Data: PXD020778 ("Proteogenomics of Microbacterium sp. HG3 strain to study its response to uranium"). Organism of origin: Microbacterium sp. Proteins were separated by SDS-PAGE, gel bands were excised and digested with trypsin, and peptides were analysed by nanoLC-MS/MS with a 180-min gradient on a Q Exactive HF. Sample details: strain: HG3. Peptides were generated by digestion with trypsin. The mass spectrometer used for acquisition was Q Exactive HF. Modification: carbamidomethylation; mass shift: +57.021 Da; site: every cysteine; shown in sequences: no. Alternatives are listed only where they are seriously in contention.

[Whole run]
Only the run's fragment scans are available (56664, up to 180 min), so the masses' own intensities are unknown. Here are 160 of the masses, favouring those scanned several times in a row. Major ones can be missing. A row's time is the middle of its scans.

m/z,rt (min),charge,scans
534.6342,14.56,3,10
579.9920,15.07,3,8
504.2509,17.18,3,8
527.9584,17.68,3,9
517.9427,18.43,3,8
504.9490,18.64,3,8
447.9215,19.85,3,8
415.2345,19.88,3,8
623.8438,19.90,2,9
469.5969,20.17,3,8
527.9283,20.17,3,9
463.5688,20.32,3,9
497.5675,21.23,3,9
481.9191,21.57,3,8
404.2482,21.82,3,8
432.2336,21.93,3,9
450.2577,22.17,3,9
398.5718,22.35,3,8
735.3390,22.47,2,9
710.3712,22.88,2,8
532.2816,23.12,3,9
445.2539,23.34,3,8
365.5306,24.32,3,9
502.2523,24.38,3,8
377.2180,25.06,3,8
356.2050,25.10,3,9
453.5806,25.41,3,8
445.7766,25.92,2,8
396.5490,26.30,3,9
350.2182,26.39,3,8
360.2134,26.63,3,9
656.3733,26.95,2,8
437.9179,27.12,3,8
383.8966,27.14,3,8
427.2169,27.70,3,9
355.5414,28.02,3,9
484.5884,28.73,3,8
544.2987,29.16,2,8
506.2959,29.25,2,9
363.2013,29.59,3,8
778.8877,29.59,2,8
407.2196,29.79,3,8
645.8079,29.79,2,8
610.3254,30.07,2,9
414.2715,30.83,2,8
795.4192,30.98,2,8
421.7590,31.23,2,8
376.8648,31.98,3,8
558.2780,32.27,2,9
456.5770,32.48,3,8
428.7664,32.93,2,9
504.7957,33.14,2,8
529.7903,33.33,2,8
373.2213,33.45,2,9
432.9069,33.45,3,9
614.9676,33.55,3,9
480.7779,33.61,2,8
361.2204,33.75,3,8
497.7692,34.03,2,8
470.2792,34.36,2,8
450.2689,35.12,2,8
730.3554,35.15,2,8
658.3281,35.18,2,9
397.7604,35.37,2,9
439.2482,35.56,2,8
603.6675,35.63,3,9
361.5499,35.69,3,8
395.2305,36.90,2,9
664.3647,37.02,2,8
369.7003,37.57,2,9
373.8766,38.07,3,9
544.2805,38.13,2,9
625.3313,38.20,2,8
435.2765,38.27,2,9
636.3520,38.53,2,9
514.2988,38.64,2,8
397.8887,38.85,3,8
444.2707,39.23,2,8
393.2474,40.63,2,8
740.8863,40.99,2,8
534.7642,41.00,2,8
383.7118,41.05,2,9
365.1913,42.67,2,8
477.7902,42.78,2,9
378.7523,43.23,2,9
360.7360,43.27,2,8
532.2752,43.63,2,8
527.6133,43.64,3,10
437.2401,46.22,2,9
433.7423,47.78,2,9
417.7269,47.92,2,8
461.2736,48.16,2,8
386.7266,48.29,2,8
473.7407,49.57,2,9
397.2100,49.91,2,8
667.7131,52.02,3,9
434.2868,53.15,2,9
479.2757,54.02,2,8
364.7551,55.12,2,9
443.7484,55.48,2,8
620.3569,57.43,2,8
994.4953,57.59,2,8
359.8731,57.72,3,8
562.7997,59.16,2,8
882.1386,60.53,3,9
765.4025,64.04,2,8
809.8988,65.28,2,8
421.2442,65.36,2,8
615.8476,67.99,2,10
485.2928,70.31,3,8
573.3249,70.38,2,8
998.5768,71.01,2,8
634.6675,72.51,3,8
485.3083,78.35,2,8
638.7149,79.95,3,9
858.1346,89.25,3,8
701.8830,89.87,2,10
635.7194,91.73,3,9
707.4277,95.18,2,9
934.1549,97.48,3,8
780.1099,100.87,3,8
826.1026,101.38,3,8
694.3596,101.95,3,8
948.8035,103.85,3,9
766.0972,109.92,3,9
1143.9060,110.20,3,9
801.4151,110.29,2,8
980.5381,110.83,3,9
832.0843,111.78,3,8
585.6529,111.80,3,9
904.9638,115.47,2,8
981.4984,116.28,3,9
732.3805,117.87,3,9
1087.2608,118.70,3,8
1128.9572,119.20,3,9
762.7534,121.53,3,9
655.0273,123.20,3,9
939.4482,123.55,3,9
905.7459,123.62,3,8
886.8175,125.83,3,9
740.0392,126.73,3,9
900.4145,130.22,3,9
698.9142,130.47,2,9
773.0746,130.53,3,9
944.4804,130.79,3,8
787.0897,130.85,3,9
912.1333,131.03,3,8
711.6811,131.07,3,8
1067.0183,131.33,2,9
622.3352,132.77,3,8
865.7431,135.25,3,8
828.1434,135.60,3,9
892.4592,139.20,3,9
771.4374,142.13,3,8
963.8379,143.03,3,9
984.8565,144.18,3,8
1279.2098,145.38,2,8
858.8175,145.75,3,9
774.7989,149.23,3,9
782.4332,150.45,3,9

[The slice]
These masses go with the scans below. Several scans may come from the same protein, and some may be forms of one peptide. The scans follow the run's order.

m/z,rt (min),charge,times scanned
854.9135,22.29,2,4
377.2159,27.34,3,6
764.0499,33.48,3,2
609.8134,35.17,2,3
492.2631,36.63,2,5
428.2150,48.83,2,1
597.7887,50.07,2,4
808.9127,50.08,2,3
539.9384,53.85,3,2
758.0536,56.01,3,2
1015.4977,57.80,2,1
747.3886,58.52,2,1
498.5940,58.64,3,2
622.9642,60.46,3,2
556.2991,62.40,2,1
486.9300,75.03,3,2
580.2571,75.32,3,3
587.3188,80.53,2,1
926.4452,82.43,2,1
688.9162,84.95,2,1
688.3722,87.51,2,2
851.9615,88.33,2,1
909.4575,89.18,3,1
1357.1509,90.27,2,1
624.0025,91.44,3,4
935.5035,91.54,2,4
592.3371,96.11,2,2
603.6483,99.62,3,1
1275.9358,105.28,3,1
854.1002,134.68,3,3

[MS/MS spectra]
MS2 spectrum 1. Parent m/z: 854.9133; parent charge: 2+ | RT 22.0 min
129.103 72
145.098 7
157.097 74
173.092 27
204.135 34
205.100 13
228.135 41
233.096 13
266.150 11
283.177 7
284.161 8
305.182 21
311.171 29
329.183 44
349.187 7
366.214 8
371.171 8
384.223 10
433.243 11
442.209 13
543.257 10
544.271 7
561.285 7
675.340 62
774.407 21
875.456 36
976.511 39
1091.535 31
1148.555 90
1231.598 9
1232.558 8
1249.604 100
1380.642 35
Rank 1: GVATMTGDTTVNQQTGK - secure, 99%
Peak identities:
a2	129.103
internal AT-CO	145.098
b2	157.097
internal AT	173.092
y2	204.135
internal TM-CO	205.100
b3	228.135
internal TM	233.096
y3	305.182
b4-H2O	311.171
b4	329.183
internal NQQ	371.171
y4	433.243
b5-H2O	442.209
b6-H2O	543.257
y5-NH3	544.271
y6	675.340
y7	774.407
y8	875.456
y9	976.511
y10	1091.535
y11	1148.555
y12-H2O	1231.598
y12	1249.604
y13	1380.642

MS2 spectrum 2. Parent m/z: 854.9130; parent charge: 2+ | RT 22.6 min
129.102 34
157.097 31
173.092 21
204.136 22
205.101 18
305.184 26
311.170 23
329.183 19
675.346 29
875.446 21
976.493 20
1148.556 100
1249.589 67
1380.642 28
Same precursor as scan 1. The peaks in common include that scan's y2, y3, y6, y8, y9, y11, y12 and y13.
Rank 1: GVATMTGDTTVNQQTGK - probable, 90%; or GVATMTSDATVNQQTGK - outside chance, 5%
Different peptides fit this precursor.
Peak identities (first sequence):
a2	129.102
b2	157.097
internal AT	173.092
y2	204.136
y3	305.184
b4-H2O	311.170
b4	329.183
y6	675.346
y8	875.446
y9	976.493
y11	1148.556
y12	1249.589
y13	1380.642

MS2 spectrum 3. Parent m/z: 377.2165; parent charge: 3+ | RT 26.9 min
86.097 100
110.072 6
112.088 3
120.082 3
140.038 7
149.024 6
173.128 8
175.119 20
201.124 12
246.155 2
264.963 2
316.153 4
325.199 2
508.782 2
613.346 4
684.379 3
Rank 1: VTDALLRGER - outside chance, 35%; or LSDLAGEIRR - outside chance, 30%; or something else - outside chance, 35%
Different peptides fit this precursor.
Protein: ABC-type transport system ATPase (MLI01_02710, A0A4Y4B195, Microbacterium maritypicum), if the peptide is right
Peak identities (first sequence):
imm. L/I	86.097
imm. R-NH3	112.088
a2	173.128
y1	175.119
b2	201.124
b3	316.153
b6	613.346

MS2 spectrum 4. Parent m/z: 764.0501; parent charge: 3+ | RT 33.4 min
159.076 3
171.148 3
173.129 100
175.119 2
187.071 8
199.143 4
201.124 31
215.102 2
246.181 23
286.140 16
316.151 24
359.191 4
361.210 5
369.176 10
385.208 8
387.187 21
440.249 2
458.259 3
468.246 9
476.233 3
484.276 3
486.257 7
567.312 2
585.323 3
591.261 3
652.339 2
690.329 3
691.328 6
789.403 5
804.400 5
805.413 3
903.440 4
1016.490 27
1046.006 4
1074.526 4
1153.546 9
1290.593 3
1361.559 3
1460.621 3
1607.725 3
Rank 1: TVDAVVVSTQHHPDISQDDVK - secure, 99%
Peak identities:
internal DA-CO	159.076
internal VV-CO	171.148
a2	173.129
internal DA	187.071
internal VV	199.143
b2	201.124
internal VD	215.102
y2	246.181
internal VDA	286.140
b3	316.151
a4	359.191
y3	361.210
b4-H2O	369.176
internal VDAV	385.208
b4	387.187
a5	458.259
b5-H2O	468.246
y4	476.233
b5	486.257
b6-H2O	567.312
b6	585.323
y6	691.328
y7	804.400
y9	1016.490
y10	1153.546
y11	1290.593

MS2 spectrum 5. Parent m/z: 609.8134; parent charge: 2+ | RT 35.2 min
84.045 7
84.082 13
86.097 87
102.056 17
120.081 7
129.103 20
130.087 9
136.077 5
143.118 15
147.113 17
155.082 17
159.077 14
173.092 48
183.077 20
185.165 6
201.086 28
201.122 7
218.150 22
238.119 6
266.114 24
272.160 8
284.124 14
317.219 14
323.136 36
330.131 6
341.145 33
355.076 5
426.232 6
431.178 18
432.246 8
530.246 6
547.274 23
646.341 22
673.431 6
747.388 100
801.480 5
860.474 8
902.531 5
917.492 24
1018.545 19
Rank 1: EATGITVDDVAK - secure, 99%
Protein: Glycine dehydrogenase (decarboxylating) (gcvP, A0A4Y4BAK5, Microbacterium maritypicum)
Peak identities:
imm. E-H2O	84.045
imm. K-NH3	84.082
imm. L/I	86.097
a1	102.056
y1-H2O	129.103
y1-NH3	130.087
y1	147.113
internal TG	159.077
a2	173.092
b2-H2O	183.077
b2	201.086
y2-NH3	201.122
y2	218.150
internal TGI	272.160
b3-H2O	284.124
y3	317.219
internal VDD	330.131
b4-H2O	341.145
internal TVDD	431.178
y4	432.246
y5-NH3	530.246
y5	547.274
y6	646.341
y7	747.388
y8	860.474
y9	917.492
y10	1018.545

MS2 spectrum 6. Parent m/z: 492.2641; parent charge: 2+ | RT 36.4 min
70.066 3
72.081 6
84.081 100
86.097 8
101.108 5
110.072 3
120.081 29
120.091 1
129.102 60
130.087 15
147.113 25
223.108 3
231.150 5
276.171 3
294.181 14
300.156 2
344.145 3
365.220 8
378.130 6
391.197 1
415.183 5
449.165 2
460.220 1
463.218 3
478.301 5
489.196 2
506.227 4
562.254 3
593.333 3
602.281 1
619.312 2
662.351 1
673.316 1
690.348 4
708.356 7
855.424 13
Rank 1: KFDDIAFK - secure, 99%
Protein: DUF349 domain-containing protein (PWF71_08000, A0AAJ6ARF9, Microbacterium maritypicum)
Peak identities:
imm. K-NH3	84.081
imm. L/I	86.097
a1	101.108
imm. F	120.081
y1-H2O	129.102
y1-NH3	130.087
y1	147.113
b2	276.171
y2	294.181
internal DIA	300.156
internal DDI	344.145
y3	365.220
internal FDD	378.130
b3	391.197
internal DDIA	415.183
y4	478.301
b4-NH3	489.196
b4	506.227
y5	593.333
b5-NH3	602.281
b5	619.312
a6	662.351
b6-NH3	673.316
b6	690.348
y6	708.356
y7	855.424

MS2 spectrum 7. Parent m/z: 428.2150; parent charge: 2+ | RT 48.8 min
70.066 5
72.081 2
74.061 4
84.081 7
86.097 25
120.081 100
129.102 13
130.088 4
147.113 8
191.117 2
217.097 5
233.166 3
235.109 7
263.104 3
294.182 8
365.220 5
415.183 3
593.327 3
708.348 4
Compared with scan 6, the neutral mass is about 128.10 Da lighter. Shared peaks include scan 6's y1, y2, y3, y5 and y6. Shifted by that mass: that scan's b3 to 263.104 (b2 here).
Rank 1: FDDIAFK - secure, 99%
Protein: DUF349 domain-containing protein (PWF71_08000, A0AAJ6ARF9, Microbacterium maritypicum)
Peak identities:
imm. K-NH3	84.081
imm. L/I	86.097
imm. F	120.081
y1-H2O	129.102
y1-NH3	130.088
y1	147.113
a2	235.109
b2	263.104
y2	294.182
y3	365.220
internal DDIA	415.183
y5	593.327
y6	708.348

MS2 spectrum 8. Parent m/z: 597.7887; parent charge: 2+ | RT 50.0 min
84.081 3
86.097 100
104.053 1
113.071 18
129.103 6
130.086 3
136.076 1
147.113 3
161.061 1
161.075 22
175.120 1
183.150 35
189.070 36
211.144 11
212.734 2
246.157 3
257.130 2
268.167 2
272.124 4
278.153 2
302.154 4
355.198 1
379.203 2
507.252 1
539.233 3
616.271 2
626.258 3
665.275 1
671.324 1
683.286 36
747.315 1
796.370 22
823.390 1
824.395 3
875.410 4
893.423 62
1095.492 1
Rank 1: GMIPLGSCTMK - secure, 99%
Protein: Glycine dehydrogenase (decarboxylating) (gcvP, A0A4Y4BAK5, Microbacterium maritypicum)
Peak identities:
imm. K-NH3	84.081
imm. L/I	86.097
imm. M	104.053
y1-H2O	129.103
y1-NH3	130.086
y1	147.113
a2	161.075
internal IP-CO	183.150
b2	189.070
internal IP	211.144
internal PLG	268.167
y2	278.153
b3	302.154
internal PLGS	355.198
y3	379.203
y4	539.233
y5	626.258
y6-H2O	665.275
y6	683.286
y7	796.370
y8-H2O	875.410
y8	893.423

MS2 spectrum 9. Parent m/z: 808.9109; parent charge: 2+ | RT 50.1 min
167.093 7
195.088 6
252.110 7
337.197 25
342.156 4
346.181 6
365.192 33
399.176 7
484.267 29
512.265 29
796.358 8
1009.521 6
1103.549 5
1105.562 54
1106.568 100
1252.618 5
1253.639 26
Rank 1: LGGHFPVLYTGENGR - probable, 90%
Protein: Glycine dehydrogenase (decarboxylating) (gcvP, A0A4Y4BAK5, Microbacterium maritypicum)
Peak identities:
internal GH-CO	167.093
internal GH	195.088
internal GGH	252.110
a4	337.197
internal GHF	342.156
y3	346.181
b4	365.192
internal GGHF	399.176
a5	484.267
b5	512.265
y7	796.358
y10	1105.562
y11	1252.618
b12-H2O	1253.639

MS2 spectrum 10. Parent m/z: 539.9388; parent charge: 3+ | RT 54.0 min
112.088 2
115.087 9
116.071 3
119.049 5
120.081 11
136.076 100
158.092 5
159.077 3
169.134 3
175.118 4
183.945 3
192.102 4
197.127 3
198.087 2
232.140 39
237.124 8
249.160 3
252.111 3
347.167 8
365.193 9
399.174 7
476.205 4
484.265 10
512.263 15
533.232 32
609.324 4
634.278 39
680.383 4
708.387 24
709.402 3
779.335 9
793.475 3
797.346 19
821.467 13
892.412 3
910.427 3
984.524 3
Relative to scan 9, this peptide measures about 0.99 Da heavier. Recurring here: scan 9's b4 and b5. Shifted by that mass: that scan's y3 to 347.167, y7 to 797.346.
Rank 1: LGGHFPVLYTGEN[+0.9840]GR - secure, 99%
Protein: Glycine dehydrogenase (decarboxylating) (gcvP, A0A4Y4BAK5, Microbacterium maritypicum)
Peak identities:
imm. R-NH3	112.088
imm. F	120.081
imm. Y	136.076
y1-NH3	158.092
internal TG	159.077
internal PV-CO	169.134
y1	175.118
internal PV	197.127
y2	232.140
internal GGH	252.111
y3	347.167
b4	365.193
y7²⁺	399.174
y4	476.205
a5	484.265
b5	512.263
y5	533.232
y6	634.278
a7	680.383
b7	708.387
y7-H2O	779.335
a8	793.475
y7	797.346
b8	821.467
y8-H2O	892.412
y8	910.427
b9	984.524

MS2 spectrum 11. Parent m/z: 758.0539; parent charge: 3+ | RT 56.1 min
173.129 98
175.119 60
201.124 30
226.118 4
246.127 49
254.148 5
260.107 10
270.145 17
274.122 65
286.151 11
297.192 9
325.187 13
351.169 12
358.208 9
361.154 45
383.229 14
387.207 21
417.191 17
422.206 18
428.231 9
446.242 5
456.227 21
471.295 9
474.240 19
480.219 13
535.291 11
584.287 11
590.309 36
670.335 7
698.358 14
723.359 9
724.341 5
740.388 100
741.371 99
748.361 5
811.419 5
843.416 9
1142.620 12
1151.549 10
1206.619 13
Rank 1: TVCLIPSSAHGTNAASAVLAGM[+15.9949]K - probable, 90%
Protein: Glycine dehydrogenase (decarboxylating) (gcvP, A0A4Y4BAK5, Microbacterium maritypicum)
Peak identities:
a2	173.129
b2	201.124
y3	351.169
y4-CH4SO	358.208
b3	361.154
internal CLI	387.207
y4	422.206
a4	446.242
b4-H2O	456.227
y5-CH4SO	471.295
b4	474.240
internal PSSAH	480.219
y5	535.291
y18-CH4SO²⁺	811.419
y18²⁺	843.416
y13-CH4SO	1142.620
y13	1206.619

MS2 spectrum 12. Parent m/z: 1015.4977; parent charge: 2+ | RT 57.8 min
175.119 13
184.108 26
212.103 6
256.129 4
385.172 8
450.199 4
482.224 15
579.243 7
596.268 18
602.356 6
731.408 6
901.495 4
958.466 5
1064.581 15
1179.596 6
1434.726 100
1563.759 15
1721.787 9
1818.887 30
Rank 1: NPPSAEPGTDYAVEVGTAVR - secure, 99%
Peak identities:
y1	175.119
a2	184.108
b2	212.103
internal PSA	256.129
internal PSAE	385.172
b5-NH3	450.199
internal PPSAE	482.224
b6-NH3	579.243
b6	596.268
y6	602.356
y7	731.408
y9	901.495
y19²⁺	958.466
y10	1064.581
y11	1179.596
y14	1434.726
y15	1563.759
y18	1818.887

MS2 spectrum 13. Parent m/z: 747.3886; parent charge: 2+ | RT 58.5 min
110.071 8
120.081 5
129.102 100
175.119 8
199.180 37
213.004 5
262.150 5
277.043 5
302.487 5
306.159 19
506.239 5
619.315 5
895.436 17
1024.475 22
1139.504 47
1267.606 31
Rank 1: LIKDEFEIAEMR - secure, 99%
Peak identities:
imm. F	120.081
y1	175.119
a2	199.180
y2	306.159
y4	506.239
y7	895.436
y8	1024.475
y9	1139.504
y10	1267.606

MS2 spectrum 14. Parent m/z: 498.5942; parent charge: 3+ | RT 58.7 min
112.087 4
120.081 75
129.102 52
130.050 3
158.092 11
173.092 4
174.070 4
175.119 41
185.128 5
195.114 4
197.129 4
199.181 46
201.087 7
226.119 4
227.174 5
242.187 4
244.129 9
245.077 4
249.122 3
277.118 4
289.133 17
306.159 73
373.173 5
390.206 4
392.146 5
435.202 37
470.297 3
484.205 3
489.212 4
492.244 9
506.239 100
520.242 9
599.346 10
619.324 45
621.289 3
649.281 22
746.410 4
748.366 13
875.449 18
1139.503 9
Same neutral mass as scan 13, in a different charge state and at about the same time. The peaks in common include that scan's y1, y2, y4 and y9.
Rank 1: LIKDEFEIAEMR - secure, 99%
Peak identities:
imm. R-NH3	112.087
imm. F	120.081
y1-NH3	158.092
internal AE-CO	173.092
y1	175.119
internal IA	185.128
a2	199.181
internal AE	201.087
b2	227.174
internal IK	242.187
internal KD	244.129
internal DE	245.077
internal EF-CO	249.122
internal EF	277.118
y2-NH3	289.133
y2	306.159
internal KDE	373.173
internal DEF	392.146
y3	435.202
b4	470.297
y4-NH3	489.212
y4	506.239
internal KDEF	520.242
y5	619.324
b6	746.410
y6	748.366
b7	875.449
y9	1139.503

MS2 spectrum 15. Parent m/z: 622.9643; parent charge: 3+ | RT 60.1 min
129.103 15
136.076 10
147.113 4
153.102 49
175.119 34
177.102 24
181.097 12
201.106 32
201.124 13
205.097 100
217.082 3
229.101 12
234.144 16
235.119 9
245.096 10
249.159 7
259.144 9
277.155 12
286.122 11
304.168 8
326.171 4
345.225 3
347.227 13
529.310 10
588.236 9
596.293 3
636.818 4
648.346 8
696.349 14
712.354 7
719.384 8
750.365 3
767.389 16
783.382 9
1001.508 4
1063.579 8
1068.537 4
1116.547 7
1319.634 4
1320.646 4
Rank 1: FGVPM[+15.9949]GFGGPHAGYMAVR - probable, 90%
Protein: Glycine dehydrogenase (decarboxylating) (gcvP, A0A4Y4BAK5, Microbacterium maritypicum)
Peak identities:
imm. Y	136.076
y1	175.119
a2	177.102
b2	205.097
internal PH	235.119
internal PM[+15.9949]	245.096
b3	304.168
y3	345.225
y6	696.349
y7-NH3	750.365
y7	767.389
y9	1001.508
y13	1319.634
y13 isotope	1320.646

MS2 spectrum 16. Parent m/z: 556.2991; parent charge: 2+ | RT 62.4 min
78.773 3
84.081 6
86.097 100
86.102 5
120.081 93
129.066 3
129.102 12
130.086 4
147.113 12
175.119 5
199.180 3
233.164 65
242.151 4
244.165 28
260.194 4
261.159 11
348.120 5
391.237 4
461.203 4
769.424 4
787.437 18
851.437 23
Rank 1: FIEAM[+15.9949]IMIK - secure, 98%
Protein: Glycine dehydrogenase (decarboxylating) (gcvP, A0A4Y4BAK5, Microbacterium maritypicum)
Peak identities:
imm. K-NH3	84.081
imm. L/I	86.097
imm. F	120.081
y1-H2O	129.102
y1-NH3	130.086
y1	147.113
a2	233.164
y2	260.194
b2	261.159
internal EAM[+15.9949]	348.120
y3	391.237
internal IEAM[+15.9949]	461.203
y7-CH4SO	787.437
y7	851.437

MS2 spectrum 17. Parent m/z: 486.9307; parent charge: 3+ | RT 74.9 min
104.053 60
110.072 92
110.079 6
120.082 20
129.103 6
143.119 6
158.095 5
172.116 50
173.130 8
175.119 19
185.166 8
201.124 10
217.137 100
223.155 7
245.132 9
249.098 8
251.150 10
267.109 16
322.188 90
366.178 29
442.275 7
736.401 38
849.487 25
Rank 1: MIVEHLSLVDFR - probable, 90%
Protein: DNA replication and repair protein RecF (recF, A0AAJ6AQ18, Microbacterium maritypicum)
Peak identities:
imm. M	104.053
imm. H	110.072
imm. F	120.082
y1-NH3	158.095
internal LS-CO	173.130
y1	175.119
internal LS	201.124
a2	217.137
internal HL-CO	223.155
b2	245.132
internal EH-H2O	249.098
internal HL	251.150
internal EH	267.109
y2	322.188
internal VEH	366.178
y6	736.401
y7	849.487

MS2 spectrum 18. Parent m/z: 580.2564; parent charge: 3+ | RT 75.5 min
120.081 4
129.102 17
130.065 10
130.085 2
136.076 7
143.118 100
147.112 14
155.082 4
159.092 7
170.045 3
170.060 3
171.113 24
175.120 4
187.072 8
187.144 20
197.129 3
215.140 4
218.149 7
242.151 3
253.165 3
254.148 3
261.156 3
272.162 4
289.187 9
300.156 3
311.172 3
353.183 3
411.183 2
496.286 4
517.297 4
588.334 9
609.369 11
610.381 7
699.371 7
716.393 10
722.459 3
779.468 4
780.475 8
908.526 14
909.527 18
Rank 1: none found
Some peaks fit a peptide that may have been co-isolated: LRPELLGEIQAEVAAK/3 at m/z 579.67, with y1 147.112, y2 218.149, y3 289.187, b4 496.286, y5 517.297, y6 588.334, b5 609.369, y7 716.393, b6 722.459, b8 908.526

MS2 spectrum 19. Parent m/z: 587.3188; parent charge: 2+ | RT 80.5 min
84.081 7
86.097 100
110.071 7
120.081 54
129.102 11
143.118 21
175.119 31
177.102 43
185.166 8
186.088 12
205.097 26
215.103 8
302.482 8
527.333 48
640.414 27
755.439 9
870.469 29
Rank 1: GFVDDLPALAR - secure, 99%
Peak identities:
imm. L/I	86.097
imm. F	120.081
y1	175.119
a2	177.102
b2	205.097
internal VD	215.103
y5	527.333
y6	640.414
y7	755.439
y8	870.469

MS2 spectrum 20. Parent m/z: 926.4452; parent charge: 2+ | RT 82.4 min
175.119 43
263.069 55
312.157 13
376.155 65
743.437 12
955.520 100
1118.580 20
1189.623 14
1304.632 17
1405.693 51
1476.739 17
Rank 1: M[+15.9949]DLATDAYPDALVLGDR - secure, 99%
Peak identities:
y1	175.119
b2	263.069
b3-CH4SO	312.157
b3	376.155
y7	743.437
y9	955.520
y10	1118.580
y11	1189.623
y12	1304.632
y13	1405.693
y14	1476.739

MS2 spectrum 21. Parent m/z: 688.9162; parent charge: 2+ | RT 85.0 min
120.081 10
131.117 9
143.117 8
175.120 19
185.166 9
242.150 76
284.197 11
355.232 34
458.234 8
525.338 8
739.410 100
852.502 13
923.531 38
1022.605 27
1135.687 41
Rank 1: IQLVALPLAPADR - secure, 99%
Peak identities:
y1	175.120
b2	242.150
internal LVA	284.197
b3	355.232
y4	458.234
b5	525.338
y7	739.410
y8	852.502
y9	923.531
y10	1022.605
y11	1135.687

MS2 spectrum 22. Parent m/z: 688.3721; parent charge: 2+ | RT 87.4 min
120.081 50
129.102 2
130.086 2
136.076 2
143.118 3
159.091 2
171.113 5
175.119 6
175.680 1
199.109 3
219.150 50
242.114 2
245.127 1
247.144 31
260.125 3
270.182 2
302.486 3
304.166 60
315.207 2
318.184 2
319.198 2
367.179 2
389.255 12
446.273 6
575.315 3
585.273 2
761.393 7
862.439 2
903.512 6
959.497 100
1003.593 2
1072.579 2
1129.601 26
Rank 1: FVGLPTWEAISR - secure, 98%
Protein: Coenzyme A biosynthesis bifunctional protein CoaBC (coaBC, A0AAD3X4M1, Microbacterium maritypicum)
Peak identities:
imm. F	120.081
internal GL-CO	143.118
imm. W	159.091
internal GL	171.113
y1	175.119
internal PT	199.109
a2	219.150
y2-NH3	245.127
b2	247.144
internal VGL	270.182
b3	304.166
y4	446.273
y5	575.315
y6	761.393
y7	862.439
y8	959.497
y9	1072.579
y10	1129.601

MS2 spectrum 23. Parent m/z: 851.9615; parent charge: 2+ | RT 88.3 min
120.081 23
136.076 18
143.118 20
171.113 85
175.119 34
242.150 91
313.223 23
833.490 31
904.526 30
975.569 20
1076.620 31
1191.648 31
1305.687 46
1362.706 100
Rank 1: IGAVGNDTAAFGVELLR - secure, 99%
Peak identities:
imm. F	120.081
a2	143.118
b2	171.113
y1	175.119
b3	242.150
y7	833.490
y8	904.526
y9	975.569
y10	1076.620
y11	1191.648
y12	1305.687
y13	1362.706

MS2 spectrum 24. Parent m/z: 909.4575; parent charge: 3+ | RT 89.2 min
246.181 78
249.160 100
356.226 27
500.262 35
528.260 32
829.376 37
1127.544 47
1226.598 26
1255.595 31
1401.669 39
Rank 1: YLGGHSDVLGGAVVFADDRFFEQVK - probable, 90%
Peak identities:
y2	246.181
a2	249.160
y3-H2O	356.226
a5	500.262
b5	528.260
b8	829.376
b12	1127.544
b13	1226.598
y11	1401.669

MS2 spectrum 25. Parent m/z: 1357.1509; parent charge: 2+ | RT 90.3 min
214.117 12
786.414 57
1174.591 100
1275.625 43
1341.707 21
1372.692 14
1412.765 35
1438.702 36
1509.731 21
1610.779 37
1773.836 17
Rank 1: NVLENPSWYTAYTPYQPEISQGR - probable, 90%
Protein: Glycine dehydrogenase (decarboxylating) (gcvP, A0A4Y4BAK5, Microbacterium maritypicum)
Peak identities:
b2	214.117
y7	786.414
y10	1174.591
b11	1275.625
y12	1438.702
y13	1509.731
y14	1610.779
y15	1773.836

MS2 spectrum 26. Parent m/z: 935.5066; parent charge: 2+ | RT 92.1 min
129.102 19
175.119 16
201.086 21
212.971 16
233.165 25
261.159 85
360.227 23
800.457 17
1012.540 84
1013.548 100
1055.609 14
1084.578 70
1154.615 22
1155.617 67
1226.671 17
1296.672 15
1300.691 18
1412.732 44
Rank 1: FLVVDAAAAPDAIAEQIR - probable, 90%
Peak identities:
y1	175.119
internal AE	201.086
a2	233.165
b2	261.159
b3	360.227
y7	800.457
y9	1012.540
y9 isotope	1013.548
y11	1154.615

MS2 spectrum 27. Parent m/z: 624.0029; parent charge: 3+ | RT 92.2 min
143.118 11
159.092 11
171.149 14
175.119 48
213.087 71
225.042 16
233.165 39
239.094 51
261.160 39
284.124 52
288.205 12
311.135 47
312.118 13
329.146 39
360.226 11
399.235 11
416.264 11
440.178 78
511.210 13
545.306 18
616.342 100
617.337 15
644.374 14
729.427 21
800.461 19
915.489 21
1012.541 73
Same neutral mass as scan 26, at another charge and at about the same time. The peaks in common include that scan's b2, b3, y1, y7 and y9.
Rank 1: FLVVDAAAAPDAIAEQIR - probable, 90%
Peak identities:
y1	175.119
internal PD	213.087
a2	233.165
b2	261.160
internal APD	284.124
y2	288.205
internal AEQ-H2O	311.135
internal AEQ	329.146
b3	360.226
y3-NH3	399.235
y3	416.264
y4	545.306
y5	616.342
y6	729.427
y7	800.461
y8	915.489
y9	1012.541

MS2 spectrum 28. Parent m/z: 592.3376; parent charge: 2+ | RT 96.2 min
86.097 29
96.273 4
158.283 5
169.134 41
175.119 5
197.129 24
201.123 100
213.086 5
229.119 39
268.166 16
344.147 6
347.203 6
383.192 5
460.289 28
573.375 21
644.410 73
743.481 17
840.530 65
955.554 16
Rank 1: DLDPVAILTAR - secure, 99%
Peak identities:
imm. L/I	86.097
internal PV-CO	169.134
y1	175.119
internal PV	197.129
a2	201.123
internal DP	213.086
b2	229.119
internal PVA	268.166
b3	344.147
y3	347.203
internal DPVA	383.192
y4	460.289
y5	573.375
y6	644.410
y7	743.481
y8	840.530
y9	955.554

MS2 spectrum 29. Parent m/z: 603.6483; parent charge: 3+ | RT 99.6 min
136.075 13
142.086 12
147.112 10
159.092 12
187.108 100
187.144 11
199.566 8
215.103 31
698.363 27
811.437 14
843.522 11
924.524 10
Rank 1: DVLDAGWQLLHVTGER - probable, 90%
Peak identities:
imm. W	159.092
a2	187.108
b2	215.103
y6	698.363
y7	811.437
y8	924.524

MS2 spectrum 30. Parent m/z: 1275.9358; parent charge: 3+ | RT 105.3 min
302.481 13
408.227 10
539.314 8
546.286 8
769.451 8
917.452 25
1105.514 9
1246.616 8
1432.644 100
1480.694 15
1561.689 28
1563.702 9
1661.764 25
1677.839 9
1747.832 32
Rank 1: LIDYGFHAPTMSFPVAGTLM[+15.9949]VEPTESEDLDEIER - uncertain, 55%; or something else - uncertain, 45%
Protein: Glycine dehydrogenase (decarboxylating) (gcvP, A0A4Y4BAK5, Microbacterium maritypicum), if the peptide is right
Peak identities:
y4	546.286
b8	917.452
y9	1105.514
b11	1246.616
y12	1432.644
b13	1480.694
y13	1561.689
b16	1747.832

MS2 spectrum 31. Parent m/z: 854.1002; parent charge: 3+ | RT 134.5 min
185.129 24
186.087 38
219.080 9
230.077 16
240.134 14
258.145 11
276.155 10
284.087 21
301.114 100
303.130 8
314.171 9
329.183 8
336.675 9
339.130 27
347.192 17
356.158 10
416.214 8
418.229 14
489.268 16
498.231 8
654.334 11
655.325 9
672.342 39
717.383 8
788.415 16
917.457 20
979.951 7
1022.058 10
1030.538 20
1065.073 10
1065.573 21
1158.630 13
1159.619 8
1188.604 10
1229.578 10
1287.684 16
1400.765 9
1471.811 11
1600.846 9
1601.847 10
Rank 1: ANDMSSQLLEAIEKLEAEVAAAEK - secure, 99%
Protein: DUF349 domain-containing protein (PWF71_08000, A0AAJ6ARF9, Microbacterium maritypicum)
Peak identities:
internal AI	185.129
b2	186.087
internal MS	219.080
internal ND	230.077
y2-H2O	258.145
y2	276.155
b3-NH3	284.087
b3	301.114
internal SSQ	303.130
internal LEA	314.171
y3-H2O	329.183
y3	347.192
internal SSQL	416.214
y4	418.229
y5	489.268
y7	717.383
y8	788.415
y9	917.457
y10	1030.538
y20²⁺	1065.073
y20²⁺ isotope	1065.573
y11	1158.630
y12	1287.684
y13	1400.765
y14	1471.811
y15	1600.846
y15 isotope	1601.847

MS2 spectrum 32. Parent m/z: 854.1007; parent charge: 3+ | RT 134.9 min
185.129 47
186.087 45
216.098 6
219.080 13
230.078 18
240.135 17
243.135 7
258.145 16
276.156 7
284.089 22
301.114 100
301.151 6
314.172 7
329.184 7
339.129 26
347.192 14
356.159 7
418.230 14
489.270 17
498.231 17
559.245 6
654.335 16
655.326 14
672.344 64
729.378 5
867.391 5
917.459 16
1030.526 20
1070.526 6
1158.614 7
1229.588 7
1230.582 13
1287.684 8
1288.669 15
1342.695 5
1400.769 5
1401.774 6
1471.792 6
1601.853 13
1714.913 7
The same precursor as scan 31 and at about the same time. The peaks in common include that scan's y3, y4, y5, y9, y10, y12, y13 and y14.
Rank 1: ANDMSSQLLEAIEKLEAEVAAAEK - secure, 99%
Protein: DUF349 domain-containing protein (PWF71_08000, A0AAJ6ARF9, Microbacterium maritypicum)
Peak identities:
internal AI	185.129
b2	186.087
internal SQ	216.098
internal MS	219.080
internal ND	230.078
internal LE	243.135
y2-H2O	258.145
y2	276.156
b3-NH3	284.089
b3	301.114
internal LEA	314.172
y3-H2O	329.184
y3	347.192
y4	418.230
y5	489.270
y9	917.459
y10	1030.526
y12	1287.684
y13	1400.769
y13 isotope	1401.774
y14	1471.792

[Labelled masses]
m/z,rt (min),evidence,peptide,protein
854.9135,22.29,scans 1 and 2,GVATMTGDTTVNQQTGK,-
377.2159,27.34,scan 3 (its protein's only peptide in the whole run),VTDALLRGER (only a guess),"ABC-type transport system ATPase (A0A4Y4B195), if the peptide is right (rests on one peptide)"
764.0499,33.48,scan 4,TVDAVVVSTQHHPDISQDDVK,-
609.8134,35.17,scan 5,EATGITVDDVAK,gcvP
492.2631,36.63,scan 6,KFDDIAFK,DUF349 domain-containing protein (A0AAJ6ARF9)
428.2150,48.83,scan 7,FDDIAFK,DUF349 domain-containing protein (A0AAJ6ARF9)
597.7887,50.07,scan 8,GMIPLGSCTMK,gcvP
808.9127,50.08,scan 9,LGGHFPVLYTGENGR,gcvP
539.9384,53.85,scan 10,LGGHFPVLYTGEN[+0.9840]GR,gcvP
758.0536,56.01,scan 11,TVCLIPSSAHGTNAASAVLAGM[+15.9949]K,gcvP
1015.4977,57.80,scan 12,NPPSAEPGTDYAVEVGTAVR,-
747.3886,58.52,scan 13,LIKDEFEIAEMR,-
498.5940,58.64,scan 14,LIKDEFEIAEMR,-
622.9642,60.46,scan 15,FGVPM[+15.9949]GFGGPHAGYMAVR,gcvP
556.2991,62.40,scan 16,FIEAM[+15.9949]IMIK,gcvP
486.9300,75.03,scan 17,MIVEHLSLVDFR,recF
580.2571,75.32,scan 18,unassigned,-
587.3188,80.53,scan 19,GFVDDLPALAR,-
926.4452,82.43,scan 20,M[+15.9949]DLATDAYPDALVLGDR,-
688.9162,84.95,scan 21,IQLVALPLAPADR,-
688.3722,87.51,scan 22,FVGLPTWEAISR,coaBC
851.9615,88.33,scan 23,IGAVGNDTAAFGVELLR,-
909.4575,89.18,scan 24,YLGGHSDVLGGAVVFADDRFFEQVK,-
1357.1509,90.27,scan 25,NVLENPSWYTAYTPYQPEISQGR,gcvP
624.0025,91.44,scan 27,FLVVDAAAAPDAIAEQIR,-
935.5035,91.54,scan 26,FLVVDAAAAPDAIAEQIR,-
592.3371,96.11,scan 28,DLDPVAILTAR,-
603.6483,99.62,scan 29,DVLDAGWQLLHVTGER,-
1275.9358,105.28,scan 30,LIDYGFHAPTMSFPVAGTLM[+15.9949]VEPTESEDLDEIER (uncertain),"gcvP, if the peptide is right"
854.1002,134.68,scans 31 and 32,ANDMSSQLLEAIEKLEAEVAAAEK,DUF349 domain-containing protein (A0AAJ6ARF9)

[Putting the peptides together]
- Scans 5, 8, 9, 10, 11, 15, 16 and 25: 7 peptides of Glycine dehydrogenase (decarboxylating) (gcvP, A0A4Y4BAK5, Microbacterium maritypicum). These scans cover residues 107-129, 279-296, 508-518, 599-621, 803-817, 831-842 and 878-886 of its 967 residues. Scan 30 may belong here too.
- Scans 6, 7, 31 and 32: 3 peptides of DUF349 domain-containing protein (PWF71_08000, A0AAJ6ARF9, Microbacterium maritypicum). These scans cover residues 87-94 and 403-426 of its 452 residues.